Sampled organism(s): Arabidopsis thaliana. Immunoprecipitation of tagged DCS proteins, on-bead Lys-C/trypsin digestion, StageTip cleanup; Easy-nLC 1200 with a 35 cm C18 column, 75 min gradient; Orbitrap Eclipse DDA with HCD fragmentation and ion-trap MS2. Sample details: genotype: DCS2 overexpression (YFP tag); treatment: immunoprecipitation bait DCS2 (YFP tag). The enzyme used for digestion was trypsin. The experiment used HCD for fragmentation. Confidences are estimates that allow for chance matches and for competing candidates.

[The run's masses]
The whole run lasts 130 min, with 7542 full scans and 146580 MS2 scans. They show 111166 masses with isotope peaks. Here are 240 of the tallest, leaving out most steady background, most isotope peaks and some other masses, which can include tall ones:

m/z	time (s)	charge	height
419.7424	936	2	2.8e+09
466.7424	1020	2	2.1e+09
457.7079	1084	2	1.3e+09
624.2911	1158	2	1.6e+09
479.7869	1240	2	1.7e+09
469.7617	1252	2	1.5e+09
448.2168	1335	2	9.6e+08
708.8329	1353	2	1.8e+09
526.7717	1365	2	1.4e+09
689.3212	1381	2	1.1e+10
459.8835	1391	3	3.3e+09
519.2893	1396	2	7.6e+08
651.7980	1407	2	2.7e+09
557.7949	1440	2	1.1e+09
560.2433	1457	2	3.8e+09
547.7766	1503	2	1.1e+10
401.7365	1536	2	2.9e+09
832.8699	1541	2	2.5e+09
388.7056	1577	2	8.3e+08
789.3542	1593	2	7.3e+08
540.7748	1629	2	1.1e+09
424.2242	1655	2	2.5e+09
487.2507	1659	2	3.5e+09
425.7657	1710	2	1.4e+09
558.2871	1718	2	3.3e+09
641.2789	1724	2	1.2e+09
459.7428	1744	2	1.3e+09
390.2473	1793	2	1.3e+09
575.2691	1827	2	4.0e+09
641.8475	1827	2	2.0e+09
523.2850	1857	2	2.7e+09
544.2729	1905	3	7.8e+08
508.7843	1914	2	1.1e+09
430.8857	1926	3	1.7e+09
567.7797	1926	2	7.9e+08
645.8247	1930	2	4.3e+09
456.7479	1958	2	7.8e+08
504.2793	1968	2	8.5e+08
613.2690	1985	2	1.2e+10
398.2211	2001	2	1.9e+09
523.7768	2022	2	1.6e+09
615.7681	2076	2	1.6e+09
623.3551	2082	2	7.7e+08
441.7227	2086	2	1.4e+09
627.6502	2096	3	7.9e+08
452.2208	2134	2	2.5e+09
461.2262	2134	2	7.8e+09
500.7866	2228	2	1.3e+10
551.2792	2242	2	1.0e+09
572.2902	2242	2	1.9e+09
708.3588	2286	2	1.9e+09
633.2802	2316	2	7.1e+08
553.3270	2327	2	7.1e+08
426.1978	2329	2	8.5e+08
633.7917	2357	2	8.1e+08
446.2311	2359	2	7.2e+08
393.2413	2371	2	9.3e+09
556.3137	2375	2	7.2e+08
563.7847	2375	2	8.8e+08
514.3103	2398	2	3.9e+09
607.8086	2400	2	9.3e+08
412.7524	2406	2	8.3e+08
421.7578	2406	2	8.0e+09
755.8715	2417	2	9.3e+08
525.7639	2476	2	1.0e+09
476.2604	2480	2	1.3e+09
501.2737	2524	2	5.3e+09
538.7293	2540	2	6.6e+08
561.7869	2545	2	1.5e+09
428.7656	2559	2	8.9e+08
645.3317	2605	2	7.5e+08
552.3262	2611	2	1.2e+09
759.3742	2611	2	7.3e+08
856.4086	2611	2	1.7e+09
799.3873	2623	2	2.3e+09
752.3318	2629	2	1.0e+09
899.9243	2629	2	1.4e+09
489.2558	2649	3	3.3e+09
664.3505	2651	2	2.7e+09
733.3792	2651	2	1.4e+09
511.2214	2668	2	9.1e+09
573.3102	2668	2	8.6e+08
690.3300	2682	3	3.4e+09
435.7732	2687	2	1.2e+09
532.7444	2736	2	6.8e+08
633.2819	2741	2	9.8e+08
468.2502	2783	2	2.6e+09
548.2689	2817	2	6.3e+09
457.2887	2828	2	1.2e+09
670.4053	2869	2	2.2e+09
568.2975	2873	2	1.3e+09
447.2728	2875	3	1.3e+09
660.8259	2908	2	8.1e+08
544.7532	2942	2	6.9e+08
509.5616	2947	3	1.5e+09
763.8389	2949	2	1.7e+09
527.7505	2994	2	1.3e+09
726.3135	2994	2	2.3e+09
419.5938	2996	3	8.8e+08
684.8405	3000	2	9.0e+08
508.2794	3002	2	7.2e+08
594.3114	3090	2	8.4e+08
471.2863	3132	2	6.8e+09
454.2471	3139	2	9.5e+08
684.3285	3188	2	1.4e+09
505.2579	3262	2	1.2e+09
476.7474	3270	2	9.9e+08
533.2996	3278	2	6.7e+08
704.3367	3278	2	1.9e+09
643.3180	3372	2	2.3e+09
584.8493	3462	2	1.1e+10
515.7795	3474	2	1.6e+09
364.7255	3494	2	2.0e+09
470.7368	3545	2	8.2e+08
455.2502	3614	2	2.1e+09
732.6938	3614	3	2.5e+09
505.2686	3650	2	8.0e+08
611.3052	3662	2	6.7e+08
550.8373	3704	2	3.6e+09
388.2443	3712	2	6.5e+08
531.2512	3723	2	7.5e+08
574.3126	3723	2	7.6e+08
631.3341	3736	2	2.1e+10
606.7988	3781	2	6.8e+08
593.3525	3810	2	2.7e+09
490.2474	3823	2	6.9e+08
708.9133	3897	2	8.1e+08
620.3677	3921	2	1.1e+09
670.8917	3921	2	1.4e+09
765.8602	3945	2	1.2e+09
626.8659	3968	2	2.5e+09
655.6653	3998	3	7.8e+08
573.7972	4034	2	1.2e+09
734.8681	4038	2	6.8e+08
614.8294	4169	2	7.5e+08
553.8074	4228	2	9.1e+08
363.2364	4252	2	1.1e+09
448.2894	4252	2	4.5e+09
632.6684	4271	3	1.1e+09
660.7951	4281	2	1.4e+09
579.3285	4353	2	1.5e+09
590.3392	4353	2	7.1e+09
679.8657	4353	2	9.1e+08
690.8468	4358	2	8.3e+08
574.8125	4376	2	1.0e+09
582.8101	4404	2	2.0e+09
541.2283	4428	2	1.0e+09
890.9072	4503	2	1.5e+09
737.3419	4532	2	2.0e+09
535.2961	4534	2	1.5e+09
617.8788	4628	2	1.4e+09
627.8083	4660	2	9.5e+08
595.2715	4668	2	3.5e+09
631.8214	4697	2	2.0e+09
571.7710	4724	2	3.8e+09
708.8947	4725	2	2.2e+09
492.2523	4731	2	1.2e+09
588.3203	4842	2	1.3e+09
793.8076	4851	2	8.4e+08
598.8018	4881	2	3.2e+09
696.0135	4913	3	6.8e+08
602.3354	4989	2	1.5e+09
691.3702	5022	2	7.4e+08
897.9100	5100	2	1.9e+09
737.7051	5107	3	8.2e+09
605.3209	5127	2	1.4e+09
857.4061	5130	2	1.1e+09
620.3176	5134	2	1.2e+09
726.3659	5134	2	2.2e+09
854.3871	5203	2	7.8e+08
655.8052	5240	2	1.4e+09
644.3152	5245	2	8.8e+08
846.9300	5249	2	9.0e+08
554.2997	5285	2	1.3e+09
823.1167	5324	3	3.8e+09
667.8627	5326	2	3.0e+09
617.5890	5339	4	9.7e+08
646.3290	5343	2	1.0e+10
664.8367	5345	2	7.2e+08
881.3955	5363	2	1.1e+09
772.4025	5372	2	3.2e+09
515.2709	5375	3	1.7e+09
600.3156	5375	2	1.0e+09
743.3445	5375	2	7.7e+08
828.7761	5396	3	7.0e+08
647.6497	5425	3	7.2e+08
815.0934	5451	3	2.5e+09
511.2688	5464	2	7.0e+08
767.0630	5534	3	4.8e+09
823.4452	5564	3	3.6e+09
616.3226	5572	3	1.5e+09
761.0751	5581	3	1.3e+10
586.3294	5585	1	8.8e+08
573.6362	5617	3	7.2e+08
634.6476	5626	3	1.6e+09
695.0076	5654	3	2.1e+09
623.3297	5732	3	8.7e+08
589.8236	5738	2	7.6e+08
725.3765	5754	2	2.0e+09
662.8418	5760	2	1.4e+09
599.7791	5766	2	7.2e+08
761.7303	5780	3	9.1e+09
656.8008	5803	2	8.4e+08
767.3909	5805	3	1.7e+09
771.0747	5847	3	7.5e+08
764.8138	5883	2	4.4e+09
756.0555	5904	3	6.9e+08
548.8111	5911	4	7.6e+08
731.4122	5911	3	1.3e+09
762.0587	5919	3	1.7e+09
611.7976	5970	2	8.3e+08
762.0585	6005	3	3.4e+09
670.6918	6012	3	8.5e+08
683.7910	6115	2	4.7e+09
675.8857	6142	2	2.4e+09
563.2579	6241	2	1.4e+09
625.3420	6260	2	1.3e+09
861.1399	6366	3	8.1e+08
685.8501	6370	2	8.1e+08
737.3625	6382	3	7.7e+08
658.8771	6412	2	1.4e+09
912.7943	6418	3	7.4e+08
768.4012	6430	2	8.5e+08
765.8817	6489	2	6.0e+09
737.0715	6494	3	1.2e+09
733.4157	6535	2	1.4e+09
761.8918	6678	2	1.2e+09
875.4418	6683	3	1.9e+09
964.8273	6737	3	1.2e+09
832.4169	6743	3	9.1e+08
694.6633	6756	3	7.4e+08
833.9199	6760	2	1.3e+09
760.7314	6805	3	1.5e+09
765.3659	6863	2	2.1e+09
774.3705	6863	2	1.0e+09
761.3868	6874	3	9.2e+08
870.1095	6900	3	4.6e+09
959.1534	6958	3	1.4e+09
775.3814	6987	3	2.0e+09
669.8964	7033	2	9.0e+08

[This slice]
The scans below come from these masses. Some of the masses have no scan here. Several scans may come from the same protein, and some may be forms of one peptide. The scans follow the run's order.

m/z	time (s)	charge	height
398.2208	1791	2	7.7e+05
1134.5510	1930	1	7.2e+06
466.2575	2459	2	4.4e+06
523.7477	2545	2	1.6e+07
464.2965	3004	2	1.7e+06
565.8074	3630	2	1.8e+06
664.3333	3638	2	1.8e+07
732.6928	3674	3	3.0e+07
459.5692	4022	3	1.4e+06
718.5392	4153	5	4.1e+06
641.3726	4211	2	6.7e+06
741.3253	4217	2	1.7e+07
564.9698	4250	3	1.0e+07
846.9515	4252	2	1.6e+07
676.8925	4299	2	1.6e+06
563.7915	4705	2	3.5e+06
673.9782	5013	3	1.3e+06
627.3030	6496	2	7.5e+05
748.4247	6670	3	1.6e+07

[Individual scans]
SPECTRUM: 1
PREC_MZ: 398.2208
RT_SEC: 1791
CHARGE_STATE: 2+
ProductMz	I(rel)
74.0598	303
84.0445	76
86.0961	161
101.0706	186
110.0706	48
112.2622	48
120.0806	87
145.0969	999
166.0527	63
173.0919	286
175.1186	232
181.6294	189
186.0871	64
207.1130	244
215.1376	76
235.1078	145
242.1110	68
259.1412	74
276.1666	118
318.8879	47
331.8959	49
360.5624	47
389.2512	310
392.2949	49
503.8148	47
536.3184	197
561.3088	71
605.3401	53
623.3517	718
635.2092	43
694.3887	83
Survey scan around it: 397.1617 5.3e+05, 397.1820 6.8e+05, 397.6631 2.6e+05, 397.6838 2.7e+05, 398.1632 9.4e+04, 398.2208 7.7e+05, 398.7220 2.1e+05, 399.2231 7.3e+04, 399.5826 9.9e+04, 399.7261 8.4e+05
Peptide: TASFITR
P(correct): 0.99
Protein: Putative calcium-transporting ATPase 11, plasma membrane-type (ACA11, Q9M2L4)
Peaks accounted for: 74.0598 (a(1)), 86.0961 (imm(L/I)), 120.0806 (imm(F)), 145.0969 (a(2)), 173.0919 (b(2)), 175.1186 (y(1)), 207.1130 (int. SF-CO), 215.1376 (int. IT), 235.1078 (int. SF), 242.1110 (b(3)-H2O), 259.1412 (y(2)-NH3), 276.1666 (y(2)), 389.2512 (y(3)), 536.3184 (y(4)), 605.3401 (y(5)-H2O), 623.3517 (y(5)), 694.3887 (y(6))

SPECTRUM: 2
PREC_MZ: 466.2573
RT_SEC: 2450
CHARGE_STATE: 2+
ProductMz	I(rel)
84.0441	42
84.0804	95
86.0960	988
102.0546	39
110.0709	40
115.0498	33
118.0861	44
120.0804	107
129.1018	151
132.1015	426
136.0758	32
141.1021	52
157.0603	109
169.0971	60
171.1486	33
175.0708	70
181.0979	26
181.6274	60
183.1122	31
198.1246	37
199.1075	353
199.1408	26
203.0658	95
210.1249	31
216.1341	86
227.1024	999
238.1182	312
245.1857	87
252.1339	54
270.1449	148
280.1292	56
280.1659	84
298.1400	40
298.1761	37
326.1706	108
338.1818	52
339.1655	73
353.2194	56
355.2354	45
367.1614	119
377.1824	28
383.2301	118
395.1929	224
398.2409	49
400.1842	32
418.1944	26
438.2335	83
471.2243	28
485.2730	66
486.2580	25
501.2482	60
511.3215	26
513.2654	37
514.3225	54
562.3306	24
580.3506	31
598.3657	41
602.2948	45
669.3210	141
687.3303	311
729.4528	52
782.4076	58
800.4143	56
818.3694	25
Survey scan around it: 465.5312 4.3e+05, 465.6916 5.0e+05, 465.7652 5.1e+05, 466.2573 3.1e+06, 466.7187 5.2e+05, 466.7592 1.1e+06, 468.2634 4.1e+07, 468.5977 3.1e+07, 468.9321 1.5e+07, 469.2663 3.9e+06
Peptide: SDSKPTALL
P(correct): 0.95
Protein: Subtilisin-like protease SBT1.8 (SBT1.8, Q9ZUF6)
Peaks accounted for: 84.0804 (imm(K-NH3)), 86.0960 (imm(L/I)), 132.1015 (y(1)), 175.0708 (a(2)), 203.0658 (b(2)), 245.1857 (y(2)), 252.1339 (int. PTA-H2O), 270.1449 (int. PTA), 383.2301 (int. PTAL), 398.2409 (int. KPTA), 400.1842 (b(4)-H2O), 418.1944 (b(4)), 514.3225 (y(5)), 669.3210 (b(7)-H2O), 687.3303 (b(7)), 729.4528 (y(7)), 782.4076 (b(8)-H2O), 800.4143 (b(8))

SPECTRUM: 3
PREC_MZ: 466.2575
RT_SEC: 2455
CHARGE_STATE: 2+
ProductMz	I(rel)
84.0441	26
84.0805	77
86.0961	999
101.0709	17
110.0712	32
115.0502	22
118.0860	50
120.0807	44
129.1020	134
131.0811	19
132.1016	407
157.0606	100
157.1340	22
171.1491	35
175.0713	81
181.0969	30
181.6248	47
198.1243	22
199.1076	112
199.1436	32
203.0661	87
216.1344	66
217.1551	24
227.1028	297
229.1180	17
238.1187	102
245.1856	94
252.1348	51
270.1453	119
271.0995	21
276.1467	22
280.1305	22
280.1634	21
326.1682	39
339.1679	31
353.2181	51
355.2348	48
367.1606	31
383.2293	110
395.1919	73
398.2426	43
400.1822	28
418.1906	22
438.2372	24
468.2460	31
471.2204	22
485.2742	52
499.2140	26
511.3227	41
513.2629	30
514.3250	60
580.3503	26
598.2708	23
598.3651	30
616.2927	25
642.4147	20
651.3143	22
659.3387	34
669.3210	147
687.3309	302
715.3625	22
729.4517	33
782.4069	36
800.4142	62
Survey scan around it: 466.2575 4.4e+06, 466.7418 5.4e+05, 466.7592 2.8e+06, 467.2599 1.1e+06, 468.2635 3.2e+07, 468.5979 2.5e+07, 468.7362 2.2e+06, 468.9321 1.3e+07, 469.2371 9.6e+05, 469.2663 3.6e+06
Same precursor as scan 2 and at about the same time. The peaks in common include scan 2's b(2), b(4), b(7), b(8), y(1), y(2), y(5) and y(7).
Peptide: SDSKPTALL
P(correct): 0.99
Protein: Subtilisin-like protease SBT1.8 (SBT1.8, Q9ZUF6)
Peaks accounted for: 84.0805 (imm(K-NH3)), 86.0961 (imm(L/I)), 132.1016 (y(1)), 175.0713 (a(2)), 181.0969 (int. PT-H2O), 198.1243 (int. SK-H2O), 199.1076 (int. PT), 203.0661 (b(2)), 216.1344 (int. SK), 245.1856 (y(2)), 252.1348 (int. PTA-H2O), 270.1453 (int. PTA), 383.2293 (int. PTAL), 398.2426 (int. KPTA), 400.1822 (b(4)-H2O), 418.1906 (b(4)), 514.3250 (y(5)), 616.2927 (b(6)), 642.4147 (y(6)), 659.3387 (a(7)), 669.3210 (b(7)-H2O), 687.3309 (b(7)), 729.4517 (y(7)), 782.4069 (b(8)-H2O), 800.4142 (b(8))

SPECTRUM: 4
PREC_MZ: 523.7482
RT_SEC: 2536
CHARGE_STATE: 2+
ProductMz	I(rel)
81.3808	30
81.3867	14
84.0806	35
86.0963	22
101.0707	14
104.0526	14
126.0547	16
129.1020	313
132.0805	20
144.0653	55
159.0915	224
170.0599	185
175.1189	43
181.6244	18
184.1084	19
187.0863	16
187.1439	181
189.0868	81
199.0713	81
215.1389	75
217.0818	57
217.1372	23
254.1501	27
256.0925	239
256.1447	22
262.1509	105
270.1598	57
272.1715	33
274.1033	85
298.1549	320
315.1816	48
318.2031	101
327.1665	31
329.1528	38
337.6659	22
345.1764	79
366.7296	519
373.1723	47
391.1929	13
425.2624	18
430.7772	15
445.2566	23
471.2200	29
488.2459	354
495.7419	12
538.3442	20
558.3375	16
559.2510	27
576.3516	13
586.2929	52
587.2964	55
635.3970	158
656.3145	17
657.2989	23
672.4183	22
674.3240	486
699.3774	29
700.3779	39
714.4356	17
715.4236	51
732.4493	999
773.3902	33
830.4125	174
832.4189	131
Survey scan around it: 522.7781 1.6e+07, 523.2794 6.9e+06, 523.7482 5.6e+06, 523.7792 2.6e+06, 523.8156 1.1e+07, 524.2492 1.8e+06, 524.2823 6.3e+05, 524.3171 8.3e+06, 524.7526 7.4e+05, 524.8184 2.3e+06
Peptide: DTGVWPESR
P(correct): 0.99
Protein: Subtilisin-like protease SBT1.8 (SBT1.8, Q9ZUF6)
Peaks accounted for: 159.0915 (imm(W)), 175.1189 (y(1)), 189.0868 (a(2)), 199.0713 (b(2)-H2O), 217.0818 (b(2)), 256.0925 (b(3)-H2O), 262.1509 (y(2)), 274.1033 (b(3)), 329.1528 (y(5)-NH3²⁺), 337.6659 (y(5)²⁺), 345.1764 (a(4)), 373.1723 (b(4)), 391.1929 (y(3)), 471.2200 (y(4)-NH3), 488.2459 (y(4)), 559.2510 (b(5)), 657.2989 (y(5)-NH3), 674.3240 (y(5)), 773.3902 (y(6)), 830.4125 (y(7))

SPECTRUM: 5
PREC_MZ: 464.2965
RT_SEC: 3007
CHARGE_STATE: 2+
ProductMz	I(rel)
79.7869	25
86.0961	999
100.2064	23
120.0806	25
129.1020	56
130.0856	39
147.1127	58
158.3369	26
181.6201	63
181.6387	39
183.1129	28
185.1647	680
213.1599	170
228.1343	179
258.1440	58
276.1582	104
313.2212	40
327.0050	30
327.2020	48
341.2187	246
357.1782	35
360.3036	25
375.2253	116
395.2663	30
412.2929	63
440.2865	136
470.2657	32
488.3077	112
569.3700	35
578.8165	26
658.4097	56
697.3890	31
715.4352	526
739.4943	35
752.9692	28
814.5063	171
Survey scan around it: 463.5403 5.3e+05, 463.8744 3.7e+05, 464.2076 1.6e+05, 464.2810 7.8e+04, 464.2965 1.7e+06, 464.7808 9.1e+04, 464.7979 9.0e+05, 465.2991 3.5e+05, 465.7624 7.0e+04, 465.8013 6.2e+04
Peptide: IVGAVLVEK
P(correct): 0.99
Protein: Cytidine deaminase 1 (CDA1, O65896)
Peaks accounted for: 86.0961 (imm(L/I)), 129.1020 (y(1)-H2O), 130.0856 (y(1)-NH3), 147.1127 (y(1)), 185.1647 (a(2)), 213.1599 (b(2)), 228.1343 (int. VGA), 258.1440 (y(2)-H2O), 276.1582 (y(2)), 313.2212 (a(4)), 327.2020 (int. VGAV), 341.2187 (b(4)), 375.2253 (y(3)), 412.2929 (a(5)), 440.2865 (b(5)), 488.3077 (y(4)), 569.3700 (y(5)-H2O), 658.4097 (y(6)), 715.4352 (y(7)), 814.5063 (y(8))

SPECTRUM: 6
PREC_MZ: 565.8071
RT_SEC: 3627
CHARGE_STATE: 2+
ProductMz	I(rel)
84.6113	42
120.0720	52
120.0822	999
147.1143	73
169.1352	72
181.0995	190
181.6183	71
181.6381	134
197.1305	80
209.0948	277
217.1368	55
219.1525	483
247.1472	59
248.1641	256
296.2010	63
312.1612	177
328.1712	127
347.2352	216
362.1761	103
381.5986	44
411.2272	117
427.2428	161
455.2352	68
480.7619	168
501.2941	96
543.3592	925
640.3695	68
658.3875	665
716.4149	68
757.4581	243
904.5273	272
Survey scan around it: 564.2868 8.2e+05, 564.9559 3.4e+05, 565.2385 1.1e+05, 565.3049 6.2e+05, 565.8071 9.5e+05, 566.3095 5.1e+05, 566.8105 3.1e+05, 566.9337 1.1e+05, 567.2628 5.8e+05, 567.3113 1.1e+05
Peptide: EPFVDPVVTK
P(correct): 0.99
Protein: Zinc finger CCCH domain-containing protein 1 (At1g01350, Q8GX84)
Peaks accounted for: 120.0822 (imm(F)), 147.1143 (y(1)), 169.1352 (int. PV-CO), 197.1305 (int. PV), 209.0948 (b(2)-H2O), 219.1525 (int. FV-CO), 247.1472 (int. FV), 248.1641 (y(2)), 296.2010 (int. PVV), 312.1612 (int. VDP), 347.2352 (y(3)), 362.1761 (int. FVD), 411.2272 (int. VDPV), 455.2352 (b(4)-H2O), 501.2941 (y(9)²⁺), 543.3592 (y(5)), 658.3875 (y(6)), 757.4581 (y(7)), 904.5273 (y(8))

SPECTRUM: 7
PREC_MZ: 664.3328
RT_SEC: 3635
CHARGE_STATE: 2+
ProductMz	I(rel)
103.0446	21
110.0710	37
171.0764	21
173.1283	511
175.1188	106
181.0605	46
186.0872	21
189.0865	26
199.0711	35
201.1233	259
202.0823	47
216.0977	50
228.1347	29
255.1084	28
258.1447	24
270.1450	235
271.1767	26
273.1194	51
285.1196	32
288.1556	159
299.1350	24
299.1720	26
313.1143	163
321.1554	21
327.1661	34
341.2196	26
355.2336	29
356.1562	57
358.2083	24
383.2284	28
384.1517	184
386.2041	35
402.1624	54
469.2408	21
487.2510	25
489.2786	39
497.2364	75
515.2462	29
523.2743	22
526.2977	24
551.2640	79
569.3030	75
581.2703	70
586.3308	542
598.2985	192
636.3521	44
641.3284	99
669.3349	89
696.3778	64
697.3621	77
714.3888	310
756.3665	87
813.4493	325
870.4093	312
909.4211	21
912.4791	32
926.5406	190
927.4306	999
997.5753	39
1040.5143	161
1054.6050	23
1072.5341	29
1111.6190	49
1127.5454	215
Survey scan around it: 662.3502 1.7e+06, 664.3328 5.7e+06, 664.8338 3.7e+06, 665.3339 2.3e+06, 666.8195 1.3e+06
Peptide: SLSLGGGSAPYYR
P(correct): 0.99
Protein: Subtilisin-like protease SBT1.8 (SBT1.8, Q9ZUF6)
Peaks accounted for: 173.1283 (a(2)), 175.1188 (y(1)), 201.1233 (b(2)), 202.0823 (int. GGS), 216.0977 (int. GSA), 228.1347 (int. LGG), 258.1447 (int. SLG), 270.1450 (b(3)-H2O), 273.1194 (int. GGSA), 288.1556 (b(3)), 321.1554 (y(2)-NH3), 383.2284 (b(4)-H2O), 581.2703 (y(4)-NH3), 598.2985 (y(4)), 641.3284 (b(8)-H2O), 669.3349 (y(5)), 756.3665 (y(6)), 870.4093 (y(8)), 909.4211 (y(9)-H2O), 927.4306 (y(9)), 1040.5143 (y(10)), 1127.5454 (y(11))

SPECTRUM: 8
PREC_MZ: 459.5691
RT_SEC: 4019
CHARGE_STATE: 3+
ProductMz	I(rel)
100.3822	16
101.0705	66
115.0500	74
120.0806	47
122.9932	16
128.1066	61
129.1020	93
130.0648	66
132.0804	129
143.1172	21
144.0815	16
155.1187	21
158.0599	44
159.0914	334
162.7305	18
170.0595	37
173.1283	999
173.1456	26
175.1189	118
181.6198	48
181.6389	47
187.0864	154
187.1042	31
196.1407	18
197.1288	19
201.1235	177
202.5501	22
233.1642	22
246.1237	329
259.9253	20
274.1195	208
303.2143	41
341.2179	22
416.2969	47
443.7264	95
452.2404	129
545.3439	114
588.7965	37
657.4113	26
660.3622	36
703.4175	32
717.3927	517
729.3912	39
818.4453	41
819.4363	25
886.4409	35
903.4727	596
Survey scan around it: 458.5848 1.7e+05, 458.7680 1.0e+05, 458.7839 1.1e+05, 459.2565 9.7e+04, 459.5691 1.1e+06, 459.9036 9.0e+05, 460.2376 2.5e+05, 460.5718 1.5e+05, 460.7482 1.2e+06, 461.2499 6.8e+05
Peptide: TVSWWGDEIKR
P(correct): 0.99
Protein: Alpha-xylosidase 1 (XYL1, Q9S7Y7)
Peaks accounted for: 159.0914 (imm(W)), 173.1283 (a(2)), 175.1189 (y(1)), 201.1235 (b(2)), 246.1237 (int. SW-CO), 274.1195 (int. SW), 303.2143 (y(2)), 416.2969 (y(3)), 443.7264 (y(7)-NH3²⁺), 452.2404 (y(7)²⁺), 545.3439 (y(4)), 588.7965 (y(9)²⁺), 660.3622 (y(5)), 717.3927 (y(6)), 886.4409 (y(7)-NH3), 903.4727 (y(7))

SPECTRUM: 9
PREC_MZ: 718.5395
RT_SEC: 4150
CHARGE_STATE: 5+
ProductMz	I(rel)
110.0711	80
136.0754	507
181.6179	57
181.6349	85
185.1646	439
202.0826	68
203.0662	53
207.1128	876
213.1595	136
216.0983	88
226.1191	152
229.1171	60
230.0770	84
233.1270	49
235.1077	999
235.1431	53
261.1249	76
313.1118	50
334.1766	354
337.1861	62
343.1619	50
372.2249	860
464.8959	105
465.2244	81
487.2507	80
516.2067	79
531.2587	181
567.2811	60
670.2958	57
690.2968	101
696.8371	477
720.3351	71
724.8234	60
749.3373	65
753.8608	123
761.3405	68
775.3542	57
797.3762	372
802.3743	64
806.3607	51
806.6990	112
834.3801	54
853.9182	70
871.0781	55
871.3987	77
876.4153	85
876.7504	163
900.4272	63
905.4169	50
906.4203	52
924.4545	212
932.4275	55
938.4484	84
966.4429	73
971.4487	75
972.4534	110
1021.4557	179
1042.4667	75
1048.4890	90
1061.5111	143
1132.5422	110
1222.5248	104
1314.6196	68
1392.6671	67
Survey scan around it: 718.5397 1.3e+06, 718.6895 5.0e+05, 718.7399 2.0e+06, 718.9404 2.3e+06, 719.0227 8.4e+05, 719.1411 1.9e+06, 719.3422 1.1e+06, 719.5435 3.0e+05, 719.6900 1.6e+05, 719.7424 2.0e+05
Peptide: AYVLDNTNAPLHDAADNSLSNPYAHGSGHVDPQK
P(correct): 0.90
Protein: Subtilisin-like protease SBT1.8 (SBT1.8, Q9ZUF6)
Peaks accounted for: 110.0711 (imm(H)), 136.0754 (imm(Y)), 185.1646 (int. VL-CO), 202.0826 (int. NS), 207.1128 (a(2)), 213.1595 (int. VL), 216.0983 (int. NT), 226.1191 (int. PQ), 229.1171 (int. LD), 230.0770 (int. DN), 233.1270 (int. PY-CO), 235.1077 (b(2)), 261.1249 (int. PY), 334.1766 (b(3)), 343.1619 (int. LDN), 372.2249 (y(3)), 464.8959 (y(13)³⁺), 487.2507 (y(4)), 531.2587 (y(10)²⁺), 696.8371 (y(13)²⁺), 753.8608 (y(14)²⁺), 797.3762 (y(15)²⁺), 806.3607 (y(23)³⁺), 806.6990 (y(23)³⁺+i), 853.9182 (y(16)²⁺), 876.4153 (y(25)³⁺), 876.7504 (y(25)³⁺+i), 924.4545 (y(9)), 1061.5111 (y(10)), 1132.5422 (y(11)), 1392.6671 (y(13))

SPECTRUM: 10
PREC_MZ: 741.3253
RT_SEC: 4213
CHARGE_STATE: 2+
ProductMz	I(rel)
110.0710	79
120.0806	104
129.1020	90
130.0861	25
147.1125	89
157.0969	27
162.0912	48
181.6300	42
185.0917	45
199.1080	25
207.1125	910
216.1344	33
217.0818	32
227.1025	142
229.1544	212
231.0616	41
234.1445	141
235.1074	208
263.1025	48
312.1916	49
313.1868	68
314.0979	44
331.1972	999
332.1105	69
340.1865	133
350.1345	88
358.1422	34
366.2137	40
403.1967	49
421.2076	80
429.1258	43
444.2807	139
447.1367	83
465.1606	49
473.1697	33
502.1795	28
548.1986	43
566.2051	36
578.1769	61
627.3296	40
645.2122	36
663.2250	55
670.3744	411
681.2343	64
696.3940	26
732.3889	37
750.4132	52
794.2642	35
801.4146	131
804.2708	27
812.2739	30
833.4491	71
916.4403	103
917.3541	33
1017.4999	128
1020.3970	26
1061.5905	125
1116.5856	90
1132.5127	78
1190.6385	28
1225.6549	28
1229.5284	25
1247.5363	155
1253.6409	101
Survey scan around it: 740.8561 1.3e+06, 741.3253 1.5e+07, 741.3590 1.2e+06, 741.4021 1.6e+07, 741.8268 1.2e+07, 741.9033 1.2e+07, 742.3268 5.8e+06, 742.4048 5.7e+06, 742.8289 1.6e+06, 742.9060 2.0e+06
Peptide: SFDDTDMPEIPSK
P(correct): 0.99
Protein: Subtilisin-like protease SBT1.8 (SBT1.8, Q9ZUF6)
Peaks accounted for: 120.0806 (imm(F)), 129.1020 (y(1)-H2O), 130.0861 (y(1)-NH3), 147.1125 (y(1)), 157.0969 (int. PS-CO), 185.0917 (int. PS), 199.1080 (int. PE-CO), 207.1125 (a(2)), 216.1344 (y(2)-H2O), 217.0818 (int. DT), 227.1025 (int. PE), 231.0616 (int. DD), 234.1445 (y(2)), 235.1074 (b(2)), 263.1025 (int. FD), 313.1868 (y(3)-H2O), 314.0979 (int. DDT-H2O), 331.1972 (y(3)), 332.1105 (int. DDT), 340.1865 (int. PEI), 350.1345 (b(3)), 358.1422 (int. MPE), 444.2807 (y(4)), 447.1367 (int. DDTD), 465.1606 (b(4)), 473.1697 (int. DMPE), 548.1986 (b(5)-H2O), 566.2051 (b(5)), 663.2250 (b(6)-H2O), 670.3744 (y(6)), 681.2343 (b(6)), 794.2642 (b(7)-H2O), 801.4146 (y(7)), 812.2739 (b(7)), 916.4403 (y(8)), 1132.5127 (y(10)), 1229.5284 (y(11)-H2O), 1247.5363 (y(11))

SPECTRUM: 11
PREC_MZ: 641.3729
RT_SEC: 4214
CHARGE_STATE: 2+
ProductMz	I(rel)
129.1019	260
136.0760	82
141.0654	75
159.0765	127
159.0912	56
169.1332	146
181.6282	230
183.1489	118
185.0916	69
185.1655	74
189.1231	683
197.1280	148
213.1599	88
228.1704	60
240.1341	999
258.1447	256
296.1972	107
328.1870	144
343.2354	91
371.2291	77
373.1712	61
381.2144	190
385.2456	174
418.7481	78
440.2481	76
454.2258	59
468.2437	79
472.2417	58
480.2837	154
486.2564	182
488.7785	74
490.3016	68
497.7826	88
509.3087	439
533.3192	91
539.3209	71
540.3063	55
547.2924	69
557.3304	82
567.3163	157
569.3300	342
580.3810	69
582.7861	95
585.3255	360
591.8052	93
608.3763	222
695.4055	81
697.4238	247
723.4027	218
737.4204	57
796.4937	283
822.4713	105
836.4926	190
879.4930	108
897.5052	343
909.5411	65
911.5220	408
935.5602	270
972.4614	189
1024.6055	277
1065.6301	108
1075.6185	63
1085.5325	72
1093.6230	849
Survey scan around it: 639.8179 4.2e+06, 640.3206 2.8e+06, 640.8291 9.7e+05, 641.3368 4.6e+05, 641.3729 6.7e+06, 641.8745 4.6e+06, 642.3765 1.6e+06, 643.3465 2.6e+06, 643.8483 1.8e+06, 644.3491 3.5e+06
Peptide: GTVLDVKPSPVVA
P(correct): 0.99
Protein: Subtilisin-like protease SBT1.8 (SBT1.8, Q9ZUF6)
Peaks accounted for: 141.0654 (b(2)-H2O), 159.0765 (b(2)), 169.1332 (int. PV-CO), 185.0916 (int. PS), 185.1655 (int. VL-CO), 189.1231 (y(2)), 197.1280 (int. PV), 213.1599 (int. VL), 228.1704 (int. VK), 240.1341 (b(3)-H2O), 258.1447 (b(3)), 296.1972 (int. PVV), 328.1870 (int. VLD), 343.2354 (a(4)), 371.2291 (b(4)), 381.2144 (int. PSPV), 385.2456 (y(4)), 440.2481 (b(9)-H2O²⁺), 468.2437 (b(5)-H2O), 480.2837 (int. PSPVV), 486.2564 (b(5)), 488.7785 (b(10)-H2O²⁺), 497.7826 (b(10)²⁺), 557.3304 (a(6)), 567.3163 (b(6)-H2O), 569.3300 (y(6)), 585.3255 (b(6)), 695.4055 (b(7)-H2O), 697.4238 (y(7)), 796.4937 (y(8)), 879.4930 (b(9)-H2O), 897.5052 (b(9)), 911.5220 (y(9)), 1024.6055 (y(10)), 1065.6301 (a(11)), 1075.6185 (b(11)-H2O), 1093.6230 (b(11))

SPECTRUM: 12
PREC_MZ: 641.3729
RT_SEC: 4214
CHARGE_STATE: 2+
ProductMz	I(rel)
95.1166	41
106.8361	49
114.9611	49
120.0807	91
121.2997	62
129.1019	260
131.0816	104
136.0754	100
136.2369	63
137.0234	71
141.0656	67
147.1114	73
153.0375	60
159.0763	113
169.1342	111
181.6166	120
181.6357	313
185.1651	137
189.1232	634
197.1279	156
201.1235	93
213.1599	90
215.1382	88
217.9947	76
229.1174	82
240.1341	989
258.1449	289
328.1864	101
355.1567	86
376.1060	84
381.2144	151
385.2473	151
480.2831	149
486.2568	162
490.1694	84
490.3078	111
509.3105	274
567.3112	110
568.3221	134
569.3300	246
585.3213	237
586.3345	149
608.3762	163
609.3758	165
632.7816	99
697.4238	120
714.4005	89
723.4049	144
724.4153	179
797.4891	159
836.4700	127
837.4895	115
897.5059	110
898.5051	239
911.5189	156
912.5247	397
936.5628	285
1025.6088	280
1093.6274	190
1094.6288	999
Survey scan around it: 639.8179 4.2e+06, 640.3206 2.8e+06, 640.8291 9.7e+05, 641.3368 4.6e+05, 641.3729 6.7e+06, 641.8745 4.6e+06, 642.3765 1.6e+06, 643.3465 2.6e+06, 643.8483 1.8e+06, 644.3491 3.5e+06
Same precursor as scan 11 and at about the same time. Shared peaks include scan 11's b(6), b(9), b(11), y(2), y(4), y(6), y(7) and y(9).
Peptide: GTVLDVKPSPVVA
P(correct): 0.99
Protein: Subtilisin-like protease SBT1.8 (SBT1.8, Q9ZUF6)
Peaks accounted for: 131.0816 (a(2)), 141.0656 (b(2)-H2O), 159.0763 (b(2)), 189.1232 (y(2)), 240.1341 (b(3)-H2O), 258.1449 (b(3)), 328.1864 (int. VLD), 381.2144 (int. PSPV), 385.2473 (y(4)), 480.2831 (int. PSPVV), 486.2568 (b(5)), 567.3112 (b(6)-H2O), 569.3300 (y(6)), 585.3213 (b(6)), 697.4238 (y(7)), 897.5059 (b(9)), 911.5189 (y(9)), 1093.6274 (b(11))

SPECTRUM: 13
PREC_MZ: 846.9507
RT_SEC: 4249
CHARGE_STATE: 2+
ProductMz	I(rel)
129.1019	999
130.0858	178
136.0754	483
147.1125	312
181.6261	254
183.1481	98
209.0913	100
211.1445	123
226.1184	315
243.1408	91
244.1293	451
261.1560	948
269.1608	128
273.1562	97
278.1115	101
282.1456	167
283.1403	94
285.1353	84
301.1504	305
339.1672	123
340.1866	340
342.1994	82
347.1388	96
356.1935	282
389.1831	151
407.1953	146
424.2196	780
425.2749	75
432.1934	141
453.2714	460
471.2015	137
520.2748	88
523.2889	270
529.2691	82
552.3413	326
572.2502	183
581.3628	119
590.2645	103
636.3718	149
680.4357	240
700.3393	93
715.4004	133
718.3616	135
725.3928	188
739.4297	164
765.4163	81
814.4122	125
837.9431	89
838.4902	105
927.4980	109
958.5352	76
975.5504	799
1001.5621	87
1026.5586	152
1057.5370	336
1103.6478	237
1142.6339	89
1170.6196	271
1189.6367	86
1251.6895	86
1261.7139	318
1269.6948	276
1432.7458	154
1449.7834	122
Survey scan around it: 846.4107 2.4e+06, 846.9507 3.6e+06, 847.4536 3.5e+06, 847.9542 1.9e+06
Peptide: SGVGMGTKPLELVYNK
P(correct): 0.99
Protein: Subtilisin-like protease SBT1.8 (SBT1.8, Q9ZUF6)
Peaks accounted for: 129.1019 (y(1)-H2O), 130.0858 (y(1)-NH3), 136.0754 (imm(Y)), 147.1125 (y(1)), 183.1481 (int. PL-CO), 211.1445 (int. PL), 226.1184 (b(3)-H2O), 244.1293 (b(3)), 261.1560 (y(2)), 273.1562 (a(4)), 278.1115 (int. YN), 283.1403 (b(4)-H2O), 301.1504 (b(4)), 340.1866 (int. PLE), 347.1388 (int. GMGT), 407.1953 (y(3)-NH3), 424.2196 (y(3)), 432.1934 (b(5)), 453.2714 (int. PLEL), 471.2015 (b(6)-H2O), 523.2889 (y(4)), 529.2691 (b(11)²⁺), 552.3413 (int. PLELV), 572.2502 (b(7)-H2O), 590.2645 (b(7)), 636.3718 (y(5)), 700.3393 (b(8)-H2O), 715.4004 (int. PLELVY), 718.3616 (b(8)), 725.3928 (y(13)²⁺), 765.4163 (y(6)), 837.9431 (precursor-H2O²⁺), 958.5352 (y(8)-NH3), 975.5504 (y(8)), 1057.5370 (b(11)), 1103.6478 (y(9)), 1170.6196 (b(12)), 1251.6895 (b(13)-H2O), 1261.7139 (y(11)), 1269.6948 (b(13)), 1432.7458 (b(14)), 1449.7834 (y(13))

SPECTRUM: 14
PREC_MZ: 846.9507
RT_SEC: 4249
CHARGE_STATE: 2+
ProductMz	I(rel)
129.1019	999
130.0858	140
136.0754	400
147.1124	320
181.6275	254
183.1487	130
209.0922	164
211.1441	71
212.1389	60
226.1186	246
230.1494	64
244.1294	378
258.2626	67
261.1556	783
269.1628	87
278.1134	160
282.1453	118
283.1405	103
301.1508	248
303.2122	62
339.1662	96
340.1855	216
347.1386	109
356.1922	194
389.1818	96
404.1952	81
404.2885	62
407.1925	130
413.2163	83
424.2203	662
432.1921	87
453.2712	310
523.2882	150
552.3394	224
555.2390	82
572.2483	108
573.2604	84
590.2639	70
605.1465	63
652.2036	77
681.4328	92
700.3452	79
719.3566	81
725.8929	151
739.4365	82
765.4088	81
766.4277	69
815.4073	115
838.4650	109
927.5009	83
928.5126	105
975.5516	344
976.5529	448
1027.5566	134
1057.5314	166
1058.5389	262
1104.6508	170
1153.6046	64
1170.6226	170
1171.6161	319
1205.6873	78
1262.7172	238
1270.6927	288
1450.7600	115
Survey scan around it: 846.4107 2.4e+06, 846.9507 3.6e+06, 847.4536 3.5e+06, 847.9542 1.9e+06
Same precursor as scan 13 and at about the same time. The peaks in common include that scan's b(11), b(12), y(1), y(2), y(3), y(4), y(6) and y(8).
Peptide: SGVGMGTKPLELVYNK
P(correct): 0.99
Protein: Subtilisin-like protease SBT1.8 (SBT1.8, Q9ZUF6)
Peaks accounted for: 129.1019 (y(1)-H2O), 130.0858 (y(1)-NH3), 136.0754 (imm(Y)), 147.1124 (y(1)), 183.1487 (int. PL-CO), 211.1441 (int. PL), 212.1389 (int. TK-H2O), 226.1186 (b(3)-H2O), 230.1494 (int. TK), 244.1294 (b(3)), 261.1556 (y(2)), 278.1134 (int. YN), 283.1405 (b(4)-H2O), 301.1508 (b(4)), 340.1855 (int. PLE), 347.1386 (int. GMGT), 404.1952 (a(5)), 407.1925 (y(3)-NH3), 424.2203 (y(3)), 432.1921 (b(5)), 453.2712 (int. PLEL), 523.2882 (y(4)), 552.3394 (int. PLELV), 572.2483 (b(7)-H2O), 590.2639 (b(7)), 700.3452 (b(8)-H2O), 765.4088 (y(6)), 815.4073 (b(9)), 975.5516 (y(8)), 1057.5314 (b(11)), 1153.6046 (b(12)-NH3), 1170.6226 (b(12))

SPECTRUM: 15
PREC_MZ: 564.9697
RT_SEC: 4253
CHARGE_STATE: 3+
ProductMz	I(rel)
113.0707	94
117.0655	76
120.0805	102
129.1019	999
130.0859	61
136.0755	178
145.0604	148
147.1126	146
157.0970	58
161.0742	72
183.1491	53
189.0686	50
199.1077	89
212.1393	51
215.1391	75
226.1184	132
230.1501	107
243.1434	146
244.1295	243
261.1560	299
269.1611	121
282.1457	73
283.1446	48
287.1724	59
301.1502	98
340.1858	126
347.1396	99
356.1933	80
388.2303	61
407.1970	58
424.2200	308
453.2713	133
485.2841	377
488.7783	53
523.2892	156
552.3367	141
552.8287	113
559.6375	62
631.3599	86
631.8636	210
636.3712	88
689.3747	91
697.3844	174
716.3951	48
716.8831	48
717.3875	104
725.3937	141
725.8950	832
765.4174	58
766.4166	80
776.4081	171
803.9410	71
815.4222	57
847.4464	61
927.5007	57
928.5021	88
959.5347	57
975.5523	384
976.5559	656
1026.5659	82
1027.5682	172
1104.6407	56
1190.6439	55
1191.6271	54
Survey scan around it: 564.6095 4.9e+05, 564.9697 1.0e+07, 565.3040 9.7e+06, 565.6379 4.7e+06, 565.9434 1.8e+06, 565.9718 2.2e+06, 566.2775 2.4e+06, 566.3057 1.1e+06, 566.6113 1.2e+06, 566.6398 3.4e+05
The same neutral mass as scan 13, in a different charge state and at about the same time. Shared peaks include that scan's y(1), y(2), y(3), y(4), y(5), y(6), y(8) and y(13)²⁺.
Peptide: SGVGMGTKPLELVYNK
P(correct): 0.99
Protein: Subtilisin-like protease SBT1.8 (SBT1.8, Q9ZUF6)
Peaks accounted for: 117.0655 (a(2)), 129.1019 (y(1)-H2O), 130.0859 (y(1)-NH3), 136.0755 (imm(Y)), 145.0604 (b(2)), 147.1126 (y(1)), 226.1184 (b(3)-H2O), 243.1434 (y(2)-H2O), 244.1295 (b(3)), 261.1560 (y(2)), 269.1611 (int. GTK-H2O), 283.1446 (b(4)-H2O), 287.1724 (int. GTK), 301.1502 (b(4)), 340.1858 (int. PLE), 347.1396 (int. GMGT), 407.1970 (y(3)-NH3), 424.2200 (y(3)), 453.2713 (int. PLEL), 523.2892 (y(4)), 552.3367 (y(9)²⁺), 631.3599 (y(11)²⁺), 636.3712 (y(5)), 716.3951 (y(13)-H2O²⁺), 716.8831 (b(14)²⁺), 725.3937 (y(13)²⁺), 765.4174 (y(6)), 766.4166 (y(14)-NH3²⁺), 815.4222 (b(9)), 928.5021 (b(10)), 975.5523 (y(8))

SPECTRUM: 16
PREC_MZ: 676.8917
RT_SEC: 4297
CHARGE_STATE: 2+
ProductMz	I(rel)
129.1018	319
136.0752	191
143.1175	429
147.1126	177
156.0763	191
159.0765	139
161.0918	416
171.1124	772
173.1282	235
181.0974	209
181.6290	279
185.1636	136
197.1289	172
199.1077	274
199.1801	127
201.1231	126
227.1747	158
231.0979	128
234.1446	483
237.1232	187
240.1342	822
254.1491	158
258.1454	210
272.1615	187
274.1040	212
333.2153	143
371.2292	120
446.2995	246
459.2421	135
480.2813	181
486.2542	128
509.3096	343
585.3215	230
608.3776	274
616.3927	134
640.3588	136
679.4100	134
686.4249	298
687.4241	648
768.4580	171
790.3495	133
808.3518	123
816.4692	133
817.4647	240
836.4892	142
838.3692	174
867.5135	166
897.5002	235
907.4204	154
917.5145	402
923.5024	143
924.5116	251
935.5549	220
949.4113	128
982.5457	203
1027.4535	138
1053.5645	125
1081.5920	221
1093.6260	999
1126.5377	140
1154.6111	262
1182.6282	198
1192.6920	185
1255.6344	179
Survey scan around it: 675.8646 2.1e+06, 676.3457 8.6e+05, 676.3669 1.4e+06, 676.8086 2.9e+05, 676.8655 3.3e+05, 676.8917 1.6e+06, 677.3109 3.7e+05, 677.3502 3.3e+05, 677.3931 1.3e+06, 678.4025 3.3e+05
Compared with scan 11, the neutral mass is about 71.04 Da heavier. The peaks in common include that scan's b(2), b(3), b(4), b(5), b(6), b(9) and b(11). Shifted by that mass: scan 11's y(6) to 640.3588 (y(7) here), y(7) to 768.4580 (y(8) here), y(8) to 867.5135 (y(9) here), y(9) to 982.5457 (y(10) here).
Peptide: GTVLDVKPSPVVAA
P(correct): 0.99
Protein: Subtilisin-like protease SBT1.8 (SBT1.8, Q9ZUF6)
Peaks accounted for: 159.0765 (b(2)), 161.0918 (y(2)), 240.1342 (b(3)-H2O), 258.1454 (b(3)), 371.2292 (b(4)), 480.2813 (int. PSPVV), 486.2542 (b(5)), 585.3215 (b(6)), 640.3588 (y(7)), 768.4580 (y(8)), 867.5135 (y(9)), 897.5002 (b(9)), 982.5457 (y(10)), 1093.6260 (b(11)), 1192.6920 (b(12))

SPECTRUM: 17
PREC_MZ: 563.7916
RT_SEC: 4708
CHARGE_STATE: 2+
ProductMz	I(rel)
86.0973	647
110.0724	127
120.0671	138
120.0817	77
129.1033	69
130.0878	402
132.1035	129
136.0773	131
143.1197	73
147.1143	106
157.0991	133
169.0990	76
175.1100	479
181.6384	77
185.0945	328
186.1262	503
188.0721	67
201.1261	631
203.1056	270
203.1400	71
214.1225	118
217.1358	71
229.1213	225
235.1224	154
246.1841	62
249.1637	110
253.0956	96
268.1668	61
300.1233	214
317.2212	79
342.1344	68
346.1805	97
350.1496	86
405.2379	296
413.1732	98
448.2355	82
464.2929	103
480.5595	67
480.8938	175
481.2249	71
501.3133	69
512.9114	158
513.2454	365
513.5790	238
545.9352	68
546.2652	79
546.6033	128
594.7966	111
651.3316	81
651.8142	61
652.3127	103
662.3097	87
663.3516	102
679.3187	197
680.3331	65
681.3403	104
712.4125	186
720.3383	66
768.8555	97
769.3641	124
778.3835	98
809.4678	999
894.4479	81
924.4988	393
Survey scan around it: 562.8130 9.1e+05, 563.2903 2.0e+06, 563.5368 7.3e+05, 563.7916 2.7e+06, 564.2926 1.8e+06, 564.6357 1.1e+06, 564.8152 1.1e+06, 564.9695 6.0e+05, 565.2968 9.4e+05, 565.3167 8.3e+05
Peptide: TTDPFTFAVK
P(correct): 0.99
Protein: Alpha-xylosidase 1 (XYL1, Q9S7Y7)
Peaks accounted for: 120.0817 (imm(F)), 129.1033 (y(1)-H2O), 130.0878 (y(1)-NH3), 147.1143 (y(1)), 175.1100 (a(2)), 185.0945 (b(2)-H2O), 203.1056 (b(2)), 246.1841 (y(2)), 300.1233 (b(3)-H2O), 317.2212 (y(3)), 346.1805 (int. PFT), 405.2379 (y(7)²⁺), 464.2929 (y(4)), 712.4125 (y(6)), 809.4678 (y(7)), 924.4988 (y(8))

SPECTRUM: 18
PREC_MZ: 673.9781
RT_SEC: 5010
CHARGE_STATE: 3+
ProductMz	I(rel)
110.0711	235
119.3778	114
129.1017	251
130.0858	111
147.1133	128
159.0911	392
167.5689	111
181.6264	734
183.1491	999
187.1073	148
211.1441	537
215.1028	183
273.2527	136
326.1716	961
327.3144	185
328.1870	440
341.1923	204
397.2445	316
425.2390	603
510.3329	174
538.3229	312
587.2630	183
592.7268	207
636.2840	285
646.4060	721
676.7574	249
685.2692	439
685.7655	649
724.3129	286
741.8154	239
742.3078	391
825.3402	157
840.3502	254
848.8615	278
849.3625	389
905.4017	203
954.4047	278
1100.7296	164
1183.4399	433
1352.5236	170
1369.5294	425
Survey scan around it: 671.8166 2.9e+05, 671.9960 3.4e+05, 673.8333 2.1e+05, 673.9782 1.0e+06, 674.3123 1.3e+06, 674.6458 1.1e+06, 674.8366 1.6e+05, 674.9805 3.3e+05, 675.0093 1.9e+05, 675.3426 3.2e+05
Peptide: IPLDVIWNDDDHMDGHK
P(correct): 0.99
Protein: Alpha-xylosidase 1 (XYL1, Q9S7Y7)
Peaks accounted for: 110.0711 (imm(H)), 129.1017 (y(1)-H2O), 130.0858 (y(1)-NH3), 147.1133 (y(1)), 159.0911 (imm(W)), 183.1491 (a(2)), 187.1073 (int. DV-CO), 211.1441 (b(2)), 215.1028 (int. DV), 326.1716 (int. PLD), 328.1870 (int. LDV), 341.1923 (y(3)), 425.2390 (int. PLDV), 510.3329 (a(5)), 538.3229 (b(5)), 587.2630 (y(5)), 636.2840 (y(16)³⁺), 676.7574 (y(11)-NH3²⁺), 685.2692 (y(11)²⁺), 685.7655 (y(11)²⁺+i), 724.3129 (y(6)), 741.8154 (y(12)²⁺), 840.3502 (y(14)-NH3²⁺), 848.8615 (y(14)²⁺), 849.3625 (y(14)²⁺+i), 905.4017 (y(15)²⁺), 1183.4399 (y(10)), 1369.5294 (y(11))

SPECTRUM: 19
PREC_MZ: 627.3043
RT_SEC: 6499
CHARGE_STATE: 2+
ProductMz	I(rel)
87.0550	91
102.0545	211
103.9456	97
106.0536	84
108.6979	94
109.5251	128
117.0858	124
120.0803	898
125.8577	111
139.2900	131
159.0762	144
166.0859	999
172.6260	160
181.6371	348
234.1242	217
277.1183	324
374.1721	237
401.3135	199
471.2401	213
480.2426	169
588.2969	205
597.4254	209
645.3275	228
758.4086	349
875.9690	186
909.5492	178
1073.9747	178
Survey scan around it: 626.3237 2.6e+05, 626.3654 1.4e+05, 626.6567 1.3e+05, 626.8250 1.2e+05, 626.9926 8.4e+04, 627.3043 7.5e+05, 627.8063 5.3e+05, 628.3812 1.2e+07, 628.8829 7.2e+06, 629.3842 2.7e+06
Peptide: TPEFLGLNSEF
P(correct): 0.85
Protein: Subtilisin-like protease SBT1.8 (SBT1.8, Q9ZUF6)
Peaks accounted for: 87.0550 (imm(N)), 102.0545 (imm(E)), 120.0803 (imm(F)), 166.0859 (y(1)), 277.1183 (y(2)-H2O), 374.1721 (int. PEF), 588.2969 (b(5)), 645.3275 (b(6)), 758.4086 (b(7))

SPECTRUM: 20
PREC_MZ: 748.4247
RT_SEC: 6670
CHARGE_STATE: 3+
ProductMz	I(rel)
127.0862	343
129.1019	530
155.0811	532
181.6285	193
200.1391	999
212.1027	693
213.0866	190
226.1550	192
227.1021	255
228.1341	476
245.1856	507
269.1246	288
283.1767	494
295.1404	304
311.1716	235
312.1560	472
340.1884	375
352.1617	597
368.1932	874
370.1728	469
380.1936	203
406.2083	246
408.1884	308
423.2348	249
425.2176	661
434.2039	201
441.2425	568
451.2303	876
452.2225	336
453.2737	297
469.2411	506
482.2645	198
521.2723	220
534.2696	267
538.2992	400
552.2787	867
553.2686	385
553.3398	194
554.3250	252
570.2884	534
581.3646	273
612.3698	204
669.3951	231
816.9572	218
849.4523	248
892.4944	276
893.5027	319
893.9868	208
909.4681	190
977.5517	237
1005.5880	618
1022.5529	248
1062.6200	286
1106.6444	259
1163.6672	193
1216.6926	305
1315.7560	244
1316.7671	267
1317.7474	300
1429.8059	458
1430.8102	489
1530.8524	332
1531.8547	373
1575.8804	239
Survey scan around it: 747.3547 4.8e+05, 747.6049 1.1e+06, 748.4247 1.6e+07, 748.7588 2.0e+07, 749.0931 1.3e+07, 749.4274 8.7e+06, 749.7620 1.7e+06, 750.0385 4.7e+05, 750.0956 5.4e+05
Peptide: GPNTVTPEILKPDVIGPGVNIL
P(correct): 0.99
Protein: Subtilisin-like protease SBT1.8 (SBT1.8, Q9ZUF6)
Peaks accounted for: 127.0862 (a(2)), 155.0811 (b(2)), 212.1027 (int. GPG), 245.1856 (y(2)), 269.1246 (b(3)), 311.1716 (int. GPGV), 312.1560 (int. PDV), 340.1884 (int. PEI), 352.1617 (b(4)-H2O), 368.1932 (int. PGVN), 370.1728 (b(4)), 441.2425 (a(5)), 451.2303 (b(5)-H2O), 453.2737 (int. PEIL), 469.2411 (b(5)), 482.2645 (int. PDVIG), 552.2787 (b(6)-H2O), 570.2884 (b(6)), 581.3646 (int. PEILK), 612.3698 (y(6)), 669.3951 (y(7)), 909.4681 (b(9)), 1022.5529 (b(10))

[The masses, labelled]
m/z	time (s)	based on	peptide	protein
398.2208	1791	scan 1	TASFITR	ACA11
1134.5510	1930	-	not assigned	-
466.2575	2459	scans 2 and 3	SDSKPTALL	SBT1.8
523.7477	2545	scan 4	DTGVWPESR	SBT1.8
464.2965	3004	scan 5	IVGAVLVEK	CDA1
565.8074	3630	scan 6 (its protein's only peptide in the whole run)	EPFVDPVVTK	At1g01350 (rests on one peptide)
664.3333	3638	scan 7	SLSLGGGSAPYYR	SBT1.8
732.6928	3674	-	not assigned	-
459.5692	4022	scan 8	TVSWWGDEIKR	XYL1
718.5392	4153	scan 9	AYVLDNTNAPLHDAADNSLSNPYAHGSGHVDPQK	SBT1.8
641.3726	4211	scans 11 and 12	GTVLDVKPSPVVA	SBT1.8
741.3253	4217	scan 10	SFDDTDMPEIPSK	SBT1.8
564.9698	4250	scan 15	SGVGMGTKPLELVYNK	SBT1.8
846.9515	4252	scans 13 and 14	SGVGMGTKPLELVYNK	SBT1.8
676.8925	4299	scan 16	GTVLDVKPSPVVAA	SBT1.8
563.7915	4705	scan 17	TTDPFTFAVK	XYL1
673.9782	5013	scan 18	IPLDVIWNDDDHMDGHK	XYL1
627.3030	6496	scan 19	TPEFLGLNSEF	SBT1.8
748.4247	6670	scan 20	GPNTVTPEILKPDVIGPGVNIL	SBT1.8

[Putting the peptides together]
- Scans 2, 3, 4, 7, 9, 10, 11, 12, 13, 14, 15, 16, 19 and 20: 10 peptides of Subtilisin-like protease SBT1.8 (SBT1.8, Q9ZUF6). These scans cover residues 106-116, 134-155, 275-287, 356-371, 457-465, 469-482, 487-508 and 569-602 of its 754 residues.
- Scans 8, 17 and 18: 3 peptides of Alpha-xylosidase 1 (XYL1, Q9S7Y7). These scans cover residues 134-143, 320-336 and 417-427 of its 915 residues.